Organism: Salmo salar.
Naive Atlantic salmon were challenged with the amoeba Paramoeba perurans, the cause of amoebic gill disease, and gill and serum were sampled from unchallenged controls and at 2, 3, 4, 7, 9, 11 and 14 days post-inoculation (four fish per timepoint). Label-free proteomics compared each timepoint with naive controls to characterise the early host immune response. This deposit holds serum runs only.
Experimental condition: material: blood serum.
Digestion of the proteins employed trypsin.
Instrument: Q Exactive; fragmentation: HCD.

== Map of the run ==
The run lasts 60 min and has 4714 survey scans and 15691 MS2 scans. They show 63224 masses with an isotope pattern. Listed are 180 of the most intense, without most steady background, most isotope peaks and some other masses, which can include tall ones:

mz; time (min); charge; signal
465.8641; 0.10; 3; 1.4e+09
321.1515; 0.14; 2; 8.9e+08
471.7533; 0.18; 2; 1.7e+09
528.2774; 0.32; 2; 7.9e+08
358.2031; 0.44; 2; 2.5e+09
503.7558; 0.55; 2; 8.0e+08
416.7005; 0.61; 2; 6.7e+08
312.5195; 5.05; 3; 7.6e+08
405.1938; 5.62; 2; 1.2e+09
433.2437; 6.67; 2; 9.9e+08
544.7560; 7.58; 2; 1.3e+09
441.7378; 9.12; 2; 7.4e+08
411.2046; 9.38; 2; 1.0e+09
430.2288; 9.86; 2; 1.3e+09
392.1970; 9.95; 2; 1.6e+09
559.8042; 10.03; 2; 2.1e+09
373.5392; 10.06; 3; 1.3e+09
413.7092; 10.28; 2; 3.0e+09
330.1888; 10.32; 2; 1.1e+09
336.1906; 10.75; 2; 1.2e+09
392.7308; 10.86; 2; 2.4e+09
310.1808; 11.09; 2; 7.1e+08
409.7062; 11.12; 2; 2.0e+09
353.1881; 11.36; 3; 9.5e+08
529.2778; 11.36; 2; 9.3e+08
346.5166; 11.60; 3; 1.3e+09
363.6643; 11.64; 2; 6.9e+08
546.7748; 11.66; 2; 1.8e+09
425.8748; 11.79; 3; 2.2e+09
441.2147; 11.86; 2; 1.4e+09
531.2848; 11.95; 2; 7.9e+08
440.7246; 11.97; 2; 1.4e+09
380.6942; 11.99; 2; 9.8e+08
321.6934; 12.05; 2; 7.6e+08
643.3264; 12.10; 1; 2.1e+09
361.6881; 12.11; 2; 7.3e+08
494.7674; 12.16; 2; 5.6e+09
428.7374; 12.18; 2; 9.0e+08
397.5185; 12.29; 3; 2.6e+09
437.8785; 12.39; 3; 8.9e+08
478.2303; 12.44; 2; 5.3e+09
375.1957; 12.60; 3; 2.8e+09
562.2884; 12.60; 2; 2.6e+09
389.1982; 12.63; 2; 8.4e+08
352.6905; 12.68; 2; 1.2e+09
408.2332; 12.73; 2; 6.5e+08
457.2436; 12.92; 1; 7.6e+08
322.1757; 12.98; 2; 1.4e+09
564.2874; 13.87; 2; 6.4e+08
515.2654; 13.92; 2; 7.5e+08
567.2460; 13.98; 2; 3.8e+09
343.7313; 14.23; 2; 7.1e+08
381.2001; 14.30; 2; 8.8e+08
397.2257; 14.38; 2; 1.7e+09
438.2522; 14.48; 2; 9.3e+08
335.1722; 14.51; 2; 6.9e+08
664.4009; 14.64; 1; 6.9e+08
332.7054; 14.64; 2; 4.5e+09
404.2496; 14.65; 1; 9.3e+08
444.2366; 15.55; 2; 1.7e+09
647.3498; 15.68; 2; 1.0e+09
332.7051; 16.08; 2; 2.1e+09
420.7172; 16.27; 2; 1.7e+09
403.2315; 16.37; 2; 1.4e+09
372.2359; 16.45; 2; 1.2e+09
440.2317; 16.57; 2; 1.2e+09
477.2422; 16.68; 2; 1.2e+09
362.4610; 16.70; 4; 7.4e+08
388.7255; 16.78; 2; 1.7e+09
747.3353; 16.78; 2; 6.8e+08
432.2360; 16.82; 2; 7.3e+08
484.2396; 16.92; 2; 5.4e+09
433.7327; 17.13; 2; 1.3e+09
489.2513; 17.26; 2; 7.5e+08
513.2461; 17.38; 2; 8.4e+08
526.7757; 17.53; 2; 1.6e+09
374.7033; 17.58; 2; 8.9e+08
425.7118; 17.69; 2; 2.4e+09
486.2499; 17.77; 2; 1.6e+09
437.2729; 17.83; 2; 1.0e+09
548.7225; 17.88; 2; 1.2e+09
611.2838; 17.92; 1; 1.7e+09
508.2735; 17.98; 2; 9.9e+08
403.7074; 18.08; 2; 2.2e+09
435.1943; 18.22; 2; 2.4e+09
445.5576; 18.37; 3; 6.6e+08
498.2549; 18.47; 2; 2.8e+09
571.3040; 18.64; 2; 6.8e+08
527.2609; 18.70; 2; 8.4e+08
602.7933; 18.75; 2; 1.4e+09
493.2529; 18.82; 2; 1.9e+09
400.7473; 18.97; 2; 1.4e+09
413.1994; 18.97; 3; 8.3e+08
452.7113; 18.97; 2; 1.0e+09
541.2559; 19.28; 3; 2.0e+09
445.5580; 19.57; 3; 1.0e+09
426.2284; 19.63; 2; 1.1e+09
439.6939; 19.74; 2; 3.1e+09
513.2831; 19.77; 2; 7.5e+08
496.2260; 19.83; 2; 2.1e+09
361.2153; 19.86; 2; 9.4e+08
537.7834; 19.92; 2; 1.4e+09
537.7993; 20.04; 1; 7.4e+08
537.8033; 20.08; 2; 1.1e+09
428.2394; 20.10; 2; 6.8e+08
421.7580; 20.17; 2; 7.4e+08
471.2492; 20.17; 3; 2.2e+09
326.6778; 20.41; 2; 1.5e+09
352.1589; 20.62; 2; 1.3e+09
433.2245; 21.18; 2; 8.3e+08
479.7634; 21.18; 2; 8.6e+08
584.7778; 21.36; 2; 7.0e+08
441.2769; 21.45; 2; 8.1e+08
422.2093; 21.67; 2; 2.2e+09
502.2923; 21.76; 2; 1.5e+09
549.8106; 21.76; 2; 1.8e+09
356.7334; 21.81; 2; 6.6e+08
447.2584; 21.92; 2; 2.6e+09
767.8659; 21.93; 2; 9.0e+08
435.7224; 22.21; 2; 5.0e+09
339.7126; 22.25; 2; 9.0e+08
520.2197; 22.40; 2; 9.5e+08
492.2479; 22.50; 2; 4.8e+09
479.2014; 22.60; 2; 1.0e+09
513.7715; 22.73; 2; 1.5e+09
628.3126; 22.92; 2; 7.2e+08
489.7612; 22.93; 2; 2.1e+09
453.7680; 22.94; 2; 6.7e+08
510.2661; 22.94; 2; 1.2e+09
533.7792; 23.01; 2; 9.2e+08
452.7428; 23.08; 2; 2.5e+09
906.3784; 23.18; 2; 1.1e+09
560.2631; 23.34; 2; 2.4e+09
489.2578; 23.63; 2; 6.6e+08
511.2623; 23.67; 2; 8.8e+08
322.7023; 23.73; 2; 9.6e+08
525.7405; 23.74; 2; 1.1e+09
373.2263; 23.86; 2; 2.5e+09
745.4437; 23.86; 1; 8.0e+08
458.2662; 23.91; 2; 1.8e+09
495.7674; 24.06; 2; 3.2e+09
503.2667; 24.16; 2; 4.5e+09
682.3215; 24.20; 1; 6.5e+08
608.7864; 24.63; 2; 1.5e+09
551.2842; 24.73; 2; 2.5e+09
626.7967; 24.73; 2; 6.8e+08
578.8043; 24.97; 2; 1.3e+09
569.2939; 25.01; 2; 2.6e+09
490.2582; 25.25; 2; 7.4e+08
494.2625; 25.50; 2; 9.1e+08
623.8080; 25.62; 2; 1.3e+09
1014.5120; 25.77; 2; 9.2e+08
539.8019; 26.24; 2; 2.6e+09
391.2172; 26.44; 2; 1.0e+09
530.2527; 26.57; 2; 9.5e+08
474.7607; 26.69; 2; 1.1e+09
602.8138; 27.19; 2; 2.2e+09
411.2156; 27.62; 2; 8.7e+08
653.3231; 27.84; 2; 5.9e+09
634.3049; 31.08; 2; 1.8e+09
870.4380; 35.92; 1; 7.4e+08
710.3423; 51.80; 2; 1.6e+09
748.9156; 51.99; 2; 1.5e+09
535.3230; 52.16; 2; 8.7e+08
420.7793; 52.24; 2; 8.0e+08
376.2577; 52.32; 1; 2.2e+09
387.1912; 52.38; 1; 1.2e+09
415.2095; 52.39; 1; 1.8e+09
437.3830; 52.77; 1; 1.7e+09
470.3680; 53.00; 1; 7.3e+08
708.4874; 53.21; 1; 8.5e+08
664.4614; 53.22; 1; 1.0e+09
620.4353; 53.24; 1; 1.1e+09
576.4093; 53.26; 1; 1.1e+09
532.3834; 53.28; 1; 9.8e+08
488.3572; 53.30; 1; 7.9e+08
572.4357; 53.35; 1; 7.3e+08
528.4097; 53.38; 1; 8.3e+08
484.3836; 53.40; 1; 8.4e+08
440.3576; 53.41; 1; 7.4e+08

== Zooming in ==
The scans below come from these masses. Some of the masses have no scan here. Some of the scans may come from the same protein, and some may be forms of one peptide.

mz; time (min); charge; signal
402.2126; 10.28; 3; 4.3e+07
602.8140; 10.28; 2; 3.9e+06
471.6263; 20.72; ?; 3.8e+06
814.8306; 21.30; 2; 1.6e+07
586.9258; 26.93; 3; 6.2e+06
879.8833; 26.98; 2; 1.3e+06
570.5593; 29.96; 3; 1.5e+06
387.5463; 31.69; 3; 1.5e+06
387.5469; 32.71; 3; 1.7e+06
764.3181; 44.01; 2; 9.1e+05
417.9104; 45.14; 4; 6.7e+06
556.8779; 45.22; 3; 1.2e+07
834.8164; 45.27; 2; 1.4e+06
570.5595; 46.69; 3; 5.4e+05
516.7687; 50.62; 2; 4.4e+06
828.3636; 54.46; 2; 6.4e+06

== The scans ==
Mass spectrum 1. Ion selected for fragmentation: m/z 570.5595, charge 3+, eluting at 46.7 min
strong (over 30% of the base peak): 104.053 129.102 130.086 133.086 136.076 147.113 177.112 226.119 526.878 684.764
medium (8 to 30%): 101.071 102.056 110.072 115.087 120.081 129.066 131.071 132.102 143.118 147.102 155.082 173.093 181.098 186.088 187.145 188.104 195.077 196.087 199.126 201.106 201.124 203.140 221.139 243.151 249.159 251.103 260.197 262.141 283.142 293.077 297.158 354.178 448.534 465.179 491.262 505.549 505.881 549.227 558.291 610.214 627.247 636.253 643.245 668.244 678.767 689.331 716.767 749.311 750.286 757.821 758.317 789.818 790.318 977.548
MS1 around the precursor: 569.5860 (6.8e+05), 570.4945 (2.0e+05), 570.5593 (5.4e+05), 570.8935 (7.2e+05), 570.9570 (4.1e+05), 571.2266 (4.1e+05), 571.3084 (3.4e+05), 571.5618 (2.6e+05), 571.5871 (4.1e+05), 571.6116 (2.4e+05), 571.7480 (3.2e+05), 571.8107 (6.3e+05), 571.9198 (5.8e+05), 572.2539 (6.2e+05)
Marked peaks:
- imm(Q), 101.071
- imm(M), 104.053
- imm(F), 120.081
- y1-18, 129.102
- y1-17, 130.086
- y1, 147.113
- a2, 201.106
- y2, 262.141
- int PQA, 297.158
- y14^3+, 526.878
- precursor-64^3+, 549.227
- y12-18^2+, 668.244
- y7-64, 689.331
- y14-64^2+, 757.821
- y14-64^2+ isotope, 758.317
- y14^2+, 789.818
- y14^2+ isotope, 790.318
Hits:
1) MPQASFQEM[Oxidation]GGMVDK, carrying a calcium ion in place of two protons (+37.947 Da) at an undetermined site, probability 20%
2) MPQASFQEMGGM[Oxidation]VDK and a calcium ion in place of two protons (+37.947 Da), position not fixed by the fragments, probability 10%
Protein: Albumin 1 (alb1, P21848), if the peptide is right

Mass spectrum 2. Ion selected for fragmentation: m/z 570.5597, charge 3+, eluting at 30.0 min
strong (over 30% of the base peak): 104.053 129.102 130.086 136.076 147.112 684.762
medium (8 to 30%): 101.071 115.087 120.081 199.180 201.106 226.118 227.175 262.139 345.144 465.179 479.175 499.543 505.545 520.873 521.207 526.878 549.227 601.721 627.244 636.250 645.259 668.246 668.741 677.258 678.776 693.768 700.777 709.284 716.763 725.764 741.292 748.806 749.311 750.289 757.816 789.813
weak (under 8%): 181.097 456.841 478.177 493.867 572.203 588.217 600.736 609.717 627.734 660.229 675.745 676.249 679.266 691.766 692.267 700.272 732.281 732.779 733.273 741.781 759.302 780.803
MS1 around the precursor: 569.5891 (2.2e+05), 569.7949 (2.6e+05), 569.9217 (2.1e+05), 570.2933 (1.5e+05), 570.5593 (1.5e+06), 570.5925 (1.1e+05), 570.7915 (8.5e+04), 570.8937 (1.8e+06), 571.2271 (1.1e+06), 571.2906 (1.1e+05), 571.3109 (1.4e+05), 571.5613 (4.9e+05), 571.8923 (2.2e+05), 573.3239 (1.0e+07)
Marked peaks:
- imm(Q), 101.071
- imm(M), 104.053
- imm(F), 120.081
- y1-18, 129.102
- y1-17, 130.086
- y1, 147.112
- a2, 201.106
- y2, 262.139
- y14^3+, 526.878
- precursor-64^3+, 549.227
- y12-64^2+, 645.259
- y12-17^2+, 668.741
- y12^2+, 677.258
- y13-64^2+, 709.284
- y13-18^2+, 732.281
- y13-17^2+, 732.779
- y13^2+, 741.292
- y14-64^2+, 757.816
- y14-18^2+, 780.803
- y14^2+, 789.813
Hits:
1) MPQASFQEM[Oxidation]GGMVDK with a calcium ion in place of two protons (+37.947 Da); the site is not settled, probability 30%
2) MPQASFQEMGGM[Oxidation]VDK with a calcium ion in place of two protons (+37.947 Da) (unlocalised), probability 10%
Protein: Albumin 1 (alb1, P21848), if the peptide is right

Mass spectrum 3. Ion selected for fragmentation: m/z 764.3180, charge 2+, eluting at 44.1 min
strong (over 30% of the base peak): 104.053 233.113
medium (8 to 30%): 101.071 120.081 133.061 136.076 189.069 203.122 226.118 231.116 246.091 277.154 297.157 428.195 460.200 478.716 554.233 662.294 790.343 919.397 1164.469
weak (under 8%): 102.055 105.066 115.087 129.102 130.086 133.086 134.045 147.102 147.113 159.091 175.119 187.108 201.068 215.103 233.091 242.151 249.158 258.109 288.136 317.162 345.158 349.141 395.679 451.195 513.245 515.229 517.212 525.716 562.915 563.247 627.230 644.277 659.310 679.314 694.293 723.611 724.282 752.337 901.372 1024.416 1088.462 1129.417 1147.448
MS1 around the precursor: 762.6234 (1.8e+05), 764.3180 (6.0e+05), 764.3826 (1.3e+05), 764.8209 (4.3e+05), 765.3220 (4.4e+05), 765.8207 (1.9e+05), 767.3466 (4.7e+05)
Marked peaks:
- imm(Q), 101.071
- imm(E), 102.055
- imm(M), 104.053
- imm(F), 120.081
- y1, 134.045
- int MG, 189.069
- int MV-28, 203.122
- y2-18, 215.103
- int PQ, 226.118
- int MV, 231.116
- y2, 233.113
- int MGG, 246.091
- int QE, 258.109
- int GMV, 288.136
- int PQA, 297.157
- int GGMV, 345.158
- b4, 428.195
- b5, 515.229
- b6-18, 644.277
- int PQASFQ, 659.310
- b6, 662.294
- b7, 790.343
- b8-18, 901.372
- b8, 919.397
- b11-17, 1147.448
- b11, 1164.469
Hits:
1) MPQASFQEMGGMVD, probability 99%
Protein: Albumin 1 (alb1, P21848)

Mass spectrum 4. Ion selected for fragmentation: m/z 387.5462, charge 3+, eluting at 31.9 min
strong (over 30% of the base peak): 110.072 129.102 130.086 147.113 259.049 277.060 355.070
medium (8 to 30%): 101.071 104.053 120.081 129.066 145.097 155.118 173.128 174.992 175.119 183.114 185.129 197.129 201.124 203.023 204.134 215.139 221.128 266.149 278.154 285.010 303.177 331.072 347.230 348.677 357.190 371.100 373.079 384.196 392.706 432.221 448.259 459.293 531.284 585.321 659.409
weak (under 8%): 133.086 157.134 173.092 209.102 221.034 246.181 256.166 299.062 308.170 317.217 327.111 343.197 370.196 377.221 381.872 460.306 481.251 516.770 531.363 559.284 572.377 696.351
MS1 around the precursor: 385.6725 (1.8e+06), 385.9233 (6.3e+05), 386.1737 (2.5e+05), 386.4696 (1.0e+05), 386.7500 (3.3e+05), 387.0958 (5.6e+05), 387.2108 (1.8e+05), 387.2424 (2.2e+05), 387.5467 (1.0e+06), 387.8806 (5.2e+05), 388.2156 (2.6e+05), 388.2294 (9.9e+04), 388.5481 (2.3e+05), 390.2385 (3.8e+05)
Marked peaks:
- imm(Q), 101.071
- imm(M), 104.053
- imm(H), 110.072
- imm(F), 120.081
- y1-18, 129.102
- y1-17, 130.086
- y1, 147.113
- b2-17, 183.114
- y2, 278.154
- int HAV, 308.170
- b6-17^2+, 348.677
- b6^2+, 357.190
- y3, 377.221
- precursor-17^3+, 381.872
- b7-17^2+, 384.196
- b7^2+, 392.706
- b4, 448.259
- y8^2+, 481.251
- y9^2+, 516.770
- b5-17, 559.284
- y5, 585.321
- b6-17, 696.351
Hits:
1) KATFQHAVMK, probability 99%
Protein: Albumin 1 (alb1, P21848)

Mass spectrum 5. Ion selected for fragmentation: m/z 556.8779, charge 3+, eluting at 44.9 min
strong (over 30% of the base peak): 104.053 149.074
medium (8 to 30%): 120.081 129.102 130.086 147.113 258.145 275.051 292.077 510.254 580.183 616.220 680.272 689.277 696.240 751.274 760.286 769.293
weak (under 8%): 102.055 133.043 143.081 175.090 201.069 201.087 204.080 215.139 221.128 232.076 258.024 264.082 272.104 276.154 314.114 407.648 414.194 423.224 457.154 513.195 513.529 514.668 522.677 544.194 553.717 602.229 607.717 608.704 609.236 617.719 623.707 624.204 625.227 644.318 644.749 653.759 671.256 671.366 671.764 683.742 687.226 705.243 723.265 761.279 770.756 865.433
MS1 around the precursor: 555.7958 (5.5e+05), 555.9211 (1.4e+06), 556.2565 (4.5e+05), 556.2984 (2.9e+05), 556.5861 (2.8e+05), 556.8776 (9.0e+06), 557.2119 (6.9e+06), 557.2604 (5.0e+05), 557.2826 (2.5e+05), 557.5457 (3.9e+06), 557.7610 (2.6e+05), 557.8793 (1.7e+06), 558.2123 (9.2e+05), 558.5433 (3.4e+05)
Marked peaks:
- imm(E), 102.055
- imm(M), 104.053
- imm(F), 120.081
- y1-18, 129.102
- y1-17, 130.086
- imm(C(cam)), 133.043
- int AA, 143.081
- y1, 147.113
- int AE, 201.087
- int C[Carbamidomethyl]A-28, 204.080
- int C[Carbamidomethyl]A, 232.076
- y2-18, 258.145
- a2, 264.082
- y2, 276.154
- b2, 292.077
- y3, 423.224
- y4, 510.254
- y14^3+, 513.195
- y14^3+ isotope, 513.529
- y10^2+, 553.717
- y11-18^2+, 609.236
- b6-18, 616.220
- y12-18^2+, 644.749
- y12^2+, 653.759
- y13-18^2+, 680.272
- y13^2+, 689.277
- y14-18^2+, 760.286
- y14^2+, 769.293
Hits:
1) MC[Carbamidomethyl]AAEAAVSDDSFEK, carrying a calcium ion in place of two protons (+37.947 Da) at an undetermined site, probability 90%
Protein: Albumin 1 (alb1, P21848)

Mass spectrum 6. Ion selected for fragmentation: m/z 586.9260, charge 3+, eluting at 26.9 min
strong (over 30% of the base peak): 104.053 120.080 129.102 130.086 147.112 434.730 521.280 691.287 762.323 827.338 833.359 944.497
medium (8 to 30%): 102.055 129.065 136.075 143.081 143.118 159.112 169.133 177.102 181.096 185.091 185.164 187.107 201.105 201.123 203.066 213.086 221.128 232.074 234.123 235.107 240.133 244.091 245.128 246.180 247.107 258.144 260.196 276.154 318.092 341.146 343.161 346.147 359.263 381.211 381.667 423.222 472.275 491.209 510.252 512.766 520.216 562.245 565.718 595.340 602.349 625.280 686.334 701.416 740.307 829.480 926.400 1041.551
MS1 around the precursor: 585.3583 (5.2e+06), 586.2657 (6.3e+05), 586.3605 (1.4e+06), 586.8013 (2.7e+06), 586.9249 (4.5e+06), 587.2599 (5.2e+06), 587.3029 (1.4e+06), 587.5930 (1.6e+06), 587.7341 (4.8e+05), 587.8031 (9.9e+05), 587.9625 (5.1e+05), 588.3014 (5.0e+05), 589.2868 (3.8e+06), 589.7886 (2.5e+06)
Against scan 5, the neutral mass is about 90.14 Da heavier. Recurring here: scan 5's y1, y2, y3 and y4.
Marked peaks:
- imm(E), 102.055
- imm(M), 104.053
- imm(F), 120.080
- y1-18, 129.102
- y1-17, 130.086
- int AA, 143.081
- y1, 147.112
- int VS-28, 159.112
- int VS, 187.107
- int SD, 203.066
- int C[Carbamidomethyl]A, 232.074
- int SF, 235.107
- y2-18, 258.144
- y2, 276.154
- int SDD, 318.092
- int AAEA, 343.161
- b6^2+, 346.147
- b7^2+, 381.667
- y3, 423.222
- b4, 491.209
- y4, 510.252
- b5, 562.245
- y5, 625.280
- b6, 691.287
- y6, 740.307
- b7, 762.323
- y7, 827.338
- b8, 833.359
- y8, 926.400
Hits:
1) KMC[Carbamidomethyl]AAEAAVSDDSFEK, probability 99%
Protein: Albumin 1 (alb1, P21848)
Looks chimeric with: MPDQVNEVLK, 2+, precursor 586.80. Ions: y2 260.196, y3 359.263, y5 602.349, y6 701.416, y8 944.497, y9 1041.551

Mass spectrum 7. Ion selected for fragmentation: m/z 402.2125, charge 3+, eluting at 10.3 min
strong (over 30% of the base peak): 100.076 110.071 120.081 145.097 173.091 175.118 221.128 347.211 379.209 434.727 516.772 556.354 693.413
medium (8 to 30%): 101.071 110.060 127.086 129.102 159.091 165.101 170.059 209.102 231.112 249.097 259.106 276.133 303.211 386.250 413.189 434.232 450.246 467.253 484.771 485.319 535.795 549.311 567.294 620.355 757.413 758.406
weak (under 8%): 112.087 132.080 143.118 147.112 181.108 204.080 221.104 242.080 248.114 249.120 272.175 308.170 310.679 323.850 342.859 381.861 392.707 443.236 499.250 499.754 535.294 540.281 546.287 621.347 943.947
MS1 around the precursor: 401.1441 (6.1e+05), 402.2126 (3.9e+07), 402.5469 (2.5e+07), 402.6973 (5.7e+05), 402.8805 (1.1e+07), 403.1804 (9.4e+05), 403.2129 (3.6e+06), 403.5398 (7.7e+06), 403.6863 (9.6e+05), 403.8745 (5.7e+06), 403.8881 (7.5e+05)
Marked peaks:
- imm(Q), 101.071
- imm(H), 110.071
- imm(R-17), 112.087
- imm(F), 120.081
- a2, 145.097
- b2, 173.091
- y1, 175.118
- int HA-28, 181.108
- int HA, 209.102
- int TF-28, 221.128
- int TF-18, 231.112
- int TF, 249.120
- int FQ, 276.133
- y2, 303.211
- int HAV, 308.170
- y5^2+, 310.679
- y6-64^2+, 347.211
- y6^2+, 379.209
- y3-64, 386.250
- int FQH, 413.189
- y7-17^2+, 434.727
- y7^2+, 443.236
- y3, 450.246
- y8-64^2+, 484.771
- y4-64, 485.319
- y8^2+, 516.772
- y9-64^2+, 535.294
- y4, 549.311
- y5-64, 556.354
- y9^2+, 567.294
- y5, 620.355
- y6-64, 693.413
- y6, 757.413
Hits:
1) ATFQHAVM[Oxidation]KR, probability 99%
Protein: Albumin 1 (alb1, P21848)

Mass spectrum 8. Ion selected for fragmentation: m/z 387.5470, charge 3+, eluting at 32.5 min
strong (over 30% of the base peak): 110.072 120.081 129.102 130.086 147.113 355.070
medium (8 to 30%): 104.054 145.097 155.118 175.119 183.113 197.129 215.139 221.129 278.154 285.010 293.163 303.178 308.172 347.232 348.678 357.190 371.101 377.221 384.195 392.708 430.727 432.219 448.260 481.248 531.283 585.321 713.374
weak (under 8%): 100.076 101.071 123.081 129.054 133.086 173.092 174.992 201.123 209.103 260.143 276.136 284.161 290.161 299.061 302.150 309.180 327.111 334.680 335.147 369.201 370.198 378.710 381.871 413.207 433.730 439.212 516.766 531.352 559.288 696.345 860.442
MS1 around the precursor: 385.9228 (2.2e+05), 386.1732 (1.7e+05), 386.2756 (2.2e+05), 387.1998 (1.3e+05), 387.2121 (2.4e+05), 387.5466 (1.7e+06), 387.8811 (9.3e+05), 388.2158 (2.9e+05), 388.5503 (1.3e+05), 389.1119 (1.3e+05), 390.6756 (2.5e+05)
Same precursor as scan 4. Recurring here: scan 4's b6^2+, b7^2+, y1, y2, y3, y5, y8^2+ and y9^2+.
Marked peaks:
- imm(Q), 101.071
- imm(M), 104.054
- imm(H), 110.072
- imm(F), 120.081
- y1-18, 129.102
- y1-17, 130.086
- int AT-28, 145.097
- y1, 147.113
- int AT, 173.092
- b2-17, 183.113
- int HA, 209.103
- y2-18, 260.143
- int FQ, 276.136
- y2, 278.154
- b3-17, 284.161
- y5^2+, 293.163
- int HAV, 308.172
- b6-17^2+, 348.678
- b6^2+, 357.190
- y3, 377.221
- precursor-17^3+, 381.871
- b7-17^2+, 384.195
- b7^2+, 392.708
- y7^2+, 430.727
- b8-17^2+, 433.730
- int HAVM, 439.212
- b4, 448.260
- y8^2+, 481.248
- y9^2+, 516.766
- b5-17, 559.288
- y5, 585.321
- b6-17, 696.345
- b6, 713.374
- y7, 860.442
Hits:
1) KATFQHAVMK, probability 99%
Protein: Albumin 1 (alb1, P21848)

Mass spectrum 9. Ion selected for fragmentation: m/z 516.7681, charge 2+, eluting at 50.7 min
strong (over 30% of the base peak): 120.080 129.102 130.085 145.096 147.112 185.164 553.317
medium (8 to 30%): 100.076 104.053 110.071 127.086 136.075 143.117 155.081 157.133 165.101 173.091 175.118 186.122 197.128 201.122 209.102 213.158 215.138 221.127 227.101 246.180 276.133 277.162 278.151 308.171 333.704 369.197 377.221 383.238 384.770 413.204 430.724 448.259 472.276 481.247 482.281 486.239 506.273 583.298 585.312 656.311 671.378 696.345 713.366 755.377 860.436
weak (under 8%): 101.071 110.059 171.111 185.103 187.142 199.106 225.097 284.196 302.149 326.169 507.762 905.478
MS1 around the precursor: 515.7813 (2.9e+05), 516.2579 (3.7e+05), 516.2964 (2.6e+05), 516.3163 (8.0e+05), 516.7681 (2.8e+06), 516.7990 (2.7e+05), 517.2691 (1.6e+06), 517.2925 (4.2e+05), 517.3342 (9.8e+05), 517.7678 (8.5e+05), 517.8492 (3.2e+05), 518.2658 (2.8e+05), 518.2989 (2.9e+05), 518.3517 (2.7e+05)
Relative to scan 4, this peptide measures about 128.10 Da lighter. Recurring here: scan 4's y1, y2, y3, y5 and y8^2+.
Marked peaks:
- imm(Q), 101.071
- imm(M), 104.053
- imm(H), 110.071
- imm(F), 120.080
- y1-18, 129.102
- y1-17, 130.085
- int AV-28, 143.117
- a2, 145.096
- y1, 147.112
- b2-18, 155.081
- int AV, 171.111
- b2, 173.091
- int HA, 209.102
- int FQ, 276.133
- y2, 278.151
- b3-18, 302.149
- int HAV, 308.171
- y3, 377.221
- y7^2+, 430.724
- y4, 448.259
- y8^2+, 481.247
- precursor-18^2+, 507.762
- y5, 585.312
- b6, 656.311
- y6-17, 696.345
- y6, 713.366
- b7, 755.377
- y7, 860.436
Hits:
1) ATFQHAVMK, probability 99%
Protein: Albumin 1 (alb1, P21848)

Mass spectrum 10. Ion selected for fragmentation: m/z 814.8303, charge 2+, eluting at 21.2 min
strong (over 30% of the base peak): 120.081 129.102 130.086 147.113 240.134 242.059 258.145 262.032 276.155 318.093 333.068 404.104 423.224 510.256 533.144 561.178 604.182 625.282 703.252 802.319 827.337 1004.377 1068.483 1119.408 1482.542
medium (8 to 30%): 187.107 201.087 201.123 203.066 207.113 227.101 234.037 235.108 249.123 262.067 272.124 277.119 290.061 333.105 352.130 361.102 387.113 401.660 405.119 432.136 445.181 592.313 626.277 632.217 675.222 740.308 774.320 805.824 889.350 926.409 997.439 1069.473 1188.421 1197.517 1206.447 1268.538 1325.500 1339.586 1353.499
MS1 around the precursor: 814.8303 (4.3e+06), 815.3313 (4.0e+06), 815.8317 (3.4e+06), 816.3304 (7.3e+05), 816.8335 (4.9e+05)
Marked peaks: -
Hits: unknown

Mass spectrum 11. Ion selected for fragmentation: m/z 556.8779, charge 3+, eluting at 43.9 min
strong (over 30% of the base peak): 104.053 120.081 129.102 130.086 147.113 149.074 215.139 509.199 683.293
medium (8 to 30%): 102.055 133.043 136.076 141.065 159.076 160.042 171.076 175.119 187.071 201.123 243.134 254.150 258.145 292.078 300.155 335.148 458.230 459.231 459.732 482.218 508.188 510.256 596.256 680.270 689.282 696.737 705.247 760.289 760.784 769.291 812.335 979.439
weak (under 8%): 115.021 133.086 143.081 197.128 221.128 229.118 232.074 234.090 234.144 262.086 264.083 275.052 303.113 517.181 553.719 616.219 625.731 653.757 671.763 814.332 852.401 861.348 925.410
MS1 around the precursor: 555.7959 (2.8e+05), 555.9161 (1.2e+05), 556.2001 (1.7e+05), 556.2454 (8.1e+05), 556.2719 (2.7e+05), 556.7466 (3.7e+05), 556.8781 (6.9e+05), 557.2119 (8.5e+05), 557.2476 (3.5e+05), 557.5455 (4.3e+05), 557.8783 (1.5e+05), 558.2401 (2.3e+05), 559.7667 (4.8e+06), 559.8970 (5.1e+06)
Marked peaks:
- imm(E), 102.055
- imm(M), 104.053
- imm(F), 120.081
- y1-18, 129.102
- y1-17, 130.086
- imm(C(cam)), 133.043
- y1, 147.113
- y2-18, 258.145
- a2, 264.083
- b2, 292.078
- int C[Carbamidomethyl]AA, 303.113
- y9-18^2+, 509.199
- y4, 510.256
- y10^2+, 553.719
- b6-18, 616.219
- y12^2+, 653.757
- y13-18^2+, 680.270
- y13^2+, 689.282
- y14-18^2+, 760.289
- y14-17^2+, 760.784
- y14^2+, 769.291
Hits:
1) MC[Carbamidomethyl]AAEAAVSDDSFEK and a calcium ion in place of two protons (+37.947 Da), position not fixed by the fragments, probability 40%
Protein: Albumin 1 (alb1, P21848), if the peptide is right

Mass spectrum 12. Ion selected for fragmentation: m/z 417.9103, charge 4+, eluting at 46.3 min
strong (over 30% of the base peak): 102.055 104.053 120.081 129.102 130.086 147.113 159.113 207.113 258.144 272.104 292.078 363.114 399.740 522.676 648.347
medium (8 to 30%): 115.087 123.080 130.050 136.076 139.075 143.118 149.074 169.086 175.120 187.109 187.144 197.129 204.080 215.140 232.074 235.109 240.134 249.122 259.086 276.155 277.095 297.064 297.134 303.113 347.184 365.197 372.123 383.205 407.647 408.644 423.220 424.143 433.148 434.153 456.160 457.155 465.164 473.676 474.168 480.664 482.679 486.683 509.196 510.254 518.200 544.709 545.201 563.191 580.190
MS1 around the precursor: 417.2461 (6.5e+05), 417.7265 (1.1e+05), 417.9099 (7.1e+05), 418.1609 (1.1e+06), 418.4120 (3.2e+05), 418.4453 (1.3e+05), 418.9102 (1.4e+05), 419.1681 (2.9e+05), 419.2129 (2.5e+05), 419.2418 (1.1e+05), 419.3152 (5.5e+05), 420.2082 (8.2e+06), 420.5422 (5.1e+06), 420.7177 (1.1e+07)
Same neutral mass as scan 5, at another charge. A modification may sit on another residue here, which would move the fragments between the two sites. Shared peaks include scan 5's b2, y1, y2, y3 and y4.
Marked peaks:
- imm(E), 102.055
- imm(M), 104.053
- imm(F), 120.081
- y1-18, 129.102
- y1-17, 130.086
- y1, 147.113
- y2-18, 258.144
- y2, 276.155
- b2, 292.078
- int C[Carbamidomethyl]AA, 303.113
- b3, 363.114
- y3, 423.220
- y7-18^2+, 424.143
- y7^2+, 433.148
- b4, 434.153
- y8-18^2+, 473.676
- y8-17^2+, 474.168
- y8^2+, 482.679
- y9-18^2+, 509.196
- y4, 510.254
- y9^2+, 518.200
- y10-18^2+, 544.709
- y10-17^2+, 545.201
- b5, 563.191
Hits:
1) MC[Carbamidomethyl]AAEAAVSDDSFEK and a calcium ion in place of two protons (+37.947 Da), position not fixed by the fragments, probability 90%
Protein: Albumin 1 (alb1, P21848)

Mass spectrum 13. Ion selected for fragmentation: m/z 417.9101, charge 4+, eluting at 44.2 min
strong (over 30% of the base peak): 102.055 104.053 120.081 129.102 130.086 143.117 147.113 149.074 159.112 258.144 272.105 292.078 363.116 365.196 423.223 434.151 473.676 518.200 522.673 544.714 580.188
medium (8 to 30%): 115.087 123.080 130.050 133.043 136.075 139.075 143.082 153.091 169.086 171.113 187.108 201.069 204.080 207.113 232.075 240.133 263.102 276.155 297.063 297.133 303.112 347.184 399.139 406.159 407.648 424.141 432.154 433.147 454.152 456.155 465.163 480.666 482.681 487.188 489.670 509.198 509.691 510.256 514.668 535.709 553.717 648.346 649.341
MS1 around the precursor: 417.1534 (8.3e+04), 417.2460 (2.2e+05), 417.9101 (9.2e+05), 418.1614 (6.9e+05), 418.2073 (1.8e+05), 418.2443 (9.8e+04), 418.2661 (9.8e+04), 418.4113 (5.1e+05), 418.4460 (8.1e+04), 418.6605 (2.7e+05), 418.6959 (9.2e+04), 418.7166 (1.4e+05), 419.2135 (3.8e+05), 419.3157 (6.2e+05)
The same neutral mass as scan 5, in a different charge state. Shared peaks include scan 5's b2, y1, y2, y3, y4 and y10^2+.
Marked peaks:
- imm(E), 102.055
- imm(M), 104.053
- int AA-28, 115.087
- imm(F), 120.081
- y1-18, 129.102
- y1-17, 130.086
- imm(C(cam)), 133.043
- int AA, 143.082
- int AV-28, 143.117
- y1, 147.113
- int VS-28, 159.112
- int AV, 171.113
- int VS, 187.108
- int C[Carbamidomethyl]A-28, 204.080
- int C[Carbamidomethyl]A, 232.075
- y2-18, 258.144
- y2, 276.155
- b2, 292.078
- int C[Carbamidomethyl]AA, 303.112
- b3, 363.116
- a4, 406.159
- y3, 423.223
- y7-18^2+, 424.141
- int C[Carbamidomethyl]AAE, 432.154
- y7^2+, 433.147
- b4, 434.151
- y8-18^2+, 473.676
- y8^2+, 482.681
- y9-18^2+, 509.198
- y9-17^2+, 509.691
- y4, 510.256
- y9^2+, 518.200
- y10-18^2+, 544.714
- y10^2+, 553.717
Hits:
1) MC[Carbamidomethyl]AAEAAVSDDSFEK and a calcium ion in place of two protons (+37.947 Da), position not fixed by the fragments, probability 90%
Protein: Albumin 1 (alb1, P21848)

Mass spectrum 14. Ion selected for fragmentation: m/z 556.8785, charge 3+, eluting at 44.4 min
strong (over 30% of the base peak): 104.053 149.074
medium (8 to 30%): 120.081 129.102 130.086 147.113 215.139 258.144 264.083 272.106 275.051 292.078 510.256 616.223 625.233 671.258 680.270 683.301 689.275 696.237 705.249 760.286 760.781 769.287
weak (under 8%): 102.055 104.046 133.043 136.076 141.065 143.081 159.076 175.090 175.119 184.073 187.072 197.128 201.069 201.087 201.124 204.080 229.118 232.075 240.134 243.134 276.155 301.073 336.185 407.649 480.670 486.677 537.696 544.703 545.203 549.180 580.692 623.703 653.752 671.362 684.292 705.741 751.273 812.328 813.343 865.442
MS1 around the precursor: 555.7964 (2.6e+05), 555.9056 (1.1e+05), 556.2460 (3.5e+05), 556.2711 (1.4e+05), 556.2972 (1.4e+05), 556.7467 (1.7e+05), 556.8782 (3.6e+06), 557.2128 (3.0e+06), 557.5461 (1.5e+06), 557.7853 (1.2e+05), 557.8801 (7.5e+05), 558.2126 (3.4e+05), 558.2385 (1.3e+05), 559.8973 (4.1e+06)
Marked peaks:
- imm(E), 102.055
- imm(M), 104.053
- imm(F), 120.081
- y1-18, 129.102
- y1-17, 130.086
- imm(C(cam)), 133.043
- int AA, 143.081
- y1, 147.113
- int AE, 201.087
- int C[Carbamidomethyl]A-28, 204.080
- int C[Carbamidomethyl]A, 232.075
- y2-18, 258.144
- a2, 264.083
- y2, 276.155
- b2, 292.078
- y4, 510.256
- y10-17^2+, 545.203
- b6-18, 616.223
- y12^2+, 653.752
- y13-18^2+, 680.270
- y13^2+, 689.275
- y14-18^2+, 760.286
- y14-17^2+, 760.781
- y14^2+, 769.287
Hits:
1) MC[Carbamidomethyl]AAEAAVSDDSFEK plus a calcium ion in place of two protons (+37.947 Da), site not determined, probability 40%
Protein: Albumin 1 (alb1, P21848), if the peptide is right

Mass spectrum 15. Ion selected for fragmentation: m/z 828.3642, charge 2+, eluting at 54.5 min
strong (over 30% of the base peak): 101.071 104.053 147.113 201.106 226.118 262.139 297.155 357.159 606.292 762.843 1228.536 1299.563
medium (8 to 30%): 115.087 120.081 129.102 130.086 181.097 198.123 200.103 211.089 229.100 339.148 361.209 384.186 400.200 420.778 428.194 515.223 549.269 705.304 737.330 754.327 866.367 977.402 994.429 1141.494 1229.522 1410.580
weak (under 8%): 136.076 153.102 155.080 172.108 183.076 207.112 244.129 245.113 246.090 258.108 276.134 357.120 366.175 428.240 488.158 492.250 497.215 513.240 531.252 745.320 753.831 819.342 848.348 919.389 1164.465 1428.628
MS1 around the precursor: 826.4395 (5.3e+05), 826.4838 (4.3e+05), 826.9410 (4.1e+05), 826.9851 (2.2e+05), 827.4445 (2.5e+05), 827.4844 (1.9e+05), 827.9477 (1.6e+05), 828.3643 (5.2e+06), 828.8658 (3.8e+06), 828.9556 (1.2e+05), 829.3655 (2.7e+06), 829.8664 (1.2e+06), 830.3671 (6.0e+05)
Against scan 3, the neutral mass is about 128.09 Da heavier. Shared peaks include scan 3's b4, b5, b8 and b11. Shifted by that mass: that scan's y1 to 262.139 (y2 here), y2 to 361.209 (y3 here).
Marked peaks:
- imm(Q), 101.071
- imm(M), 104.053
- imm(F), 120.081
- y1-18, 129.102
- y1-17, 130.086
- y1, 147.113
- int QA-28, 172.108
- int PQ-28, 198.123
- int QA, 200.103
- a2, 201.106
- b2-18, 211.089
- int PQ, 226.118
- b2, 229.100
- y2-18, 244.129
- y2-17, 245.113
- int MGG, 246.090
- int QE, 258.108
- y2, 262.139
- int FQ, 276.134
- int PQA, 297.155
- b3-18, 339.148
- b3, 357.159
- y3, 361.209
- int PQAS, 384.186
- a4, 400.200
- b4, 428.194
- y4, 492.250
- b5-18, 497.215
- b5, 515.223
- y5-18, 531.252
- y5, 549.269
- y6, 606.292
- y13-18^2+, 705.304
- y7, 737.330
- y14-18^2+, 753.831
- y14-17^2+, 754.327
- y14^2+, 762.843
- y8-18, 848.348
- y8, 866.367
- b8, 919.389
- y9-17, 977.402
- y9, 994.429
- y10, 1141.494
- b11, 1164.465
- y11, 1228.536
- y12, 1299.563
- y13-17, 1410.580
Hits:
1) MPQASFQEMGGMVDK, probability 99%
Protein: Albumin 1 (alb1, P21848)

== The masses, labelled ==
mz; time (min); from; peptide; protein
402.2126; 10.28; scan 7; ATFQHAVM[Oxidation]KR; alb1
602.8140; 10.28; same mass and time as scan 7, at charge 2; ATFQHAVM[Oxidation]KR; alb1
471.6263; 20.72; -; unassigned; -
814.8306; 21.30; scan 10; unassigned; -
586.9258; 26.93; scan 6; KMC[Carbamidomethyl]AAEAAVSDDSFEK; alb1
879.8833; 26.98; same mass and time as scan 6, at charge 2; KMC[Carbamidomethyl]AAEAAVSDDSFEK; alb1
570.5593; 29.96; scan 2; MPQASFQEM[Oxidation]GGMVDK plus a calcium ion in place of two protons (+37.947 Da), site not determined (only a guess); alb1, if the peptide is right
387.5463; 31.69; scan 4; KATFQHAVMK; alb1
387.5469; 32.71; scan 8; KATFQHAVMK; alb1
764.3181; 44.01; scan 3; MPQASFQEMGGMVD; alb1
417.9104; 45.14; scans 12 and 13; MC[Carbamidomethyl]AAEAAVSDDSFEK, carrying a calcium ion in place of two protons (+37.947 Da) at an undetermined site; alb1
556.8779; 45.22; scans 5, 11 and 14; MC[Carbamidomethyl]AAEAAVSDDSFEK and a calcium ion in place of two protons (+37.947 Da), position not fixed by the fragments; alb1
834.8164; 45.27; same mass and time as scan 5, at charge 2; MC[Carbamidomethyl]AAEAAVSDDSFEK plus a calcium ion in place of two protons (+37.947 Da), site not determined; alb1
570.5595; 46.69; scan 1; MPQASFQEM[Oxidation]GGMVDK plus a calcium ion in place of two protons (+37.947 Da), site not determined (only a guess); alb1, if the peptide is right
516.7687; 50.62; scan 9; ATFQHAVMK; alb1
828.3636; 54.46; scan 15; MPQASFQEMGGMVDK; alb1

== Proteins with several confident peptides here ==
- Scans 3, 4, 5, 6, 7, 8, 9, 12, 13 and 15: 7 peptides of Albumin 1 (alb1, P21848). These scans cover residues 200-210, 241-255 and 412-427 of its 608 residues. Scans 1, 2, 11 and 14 may belong here too.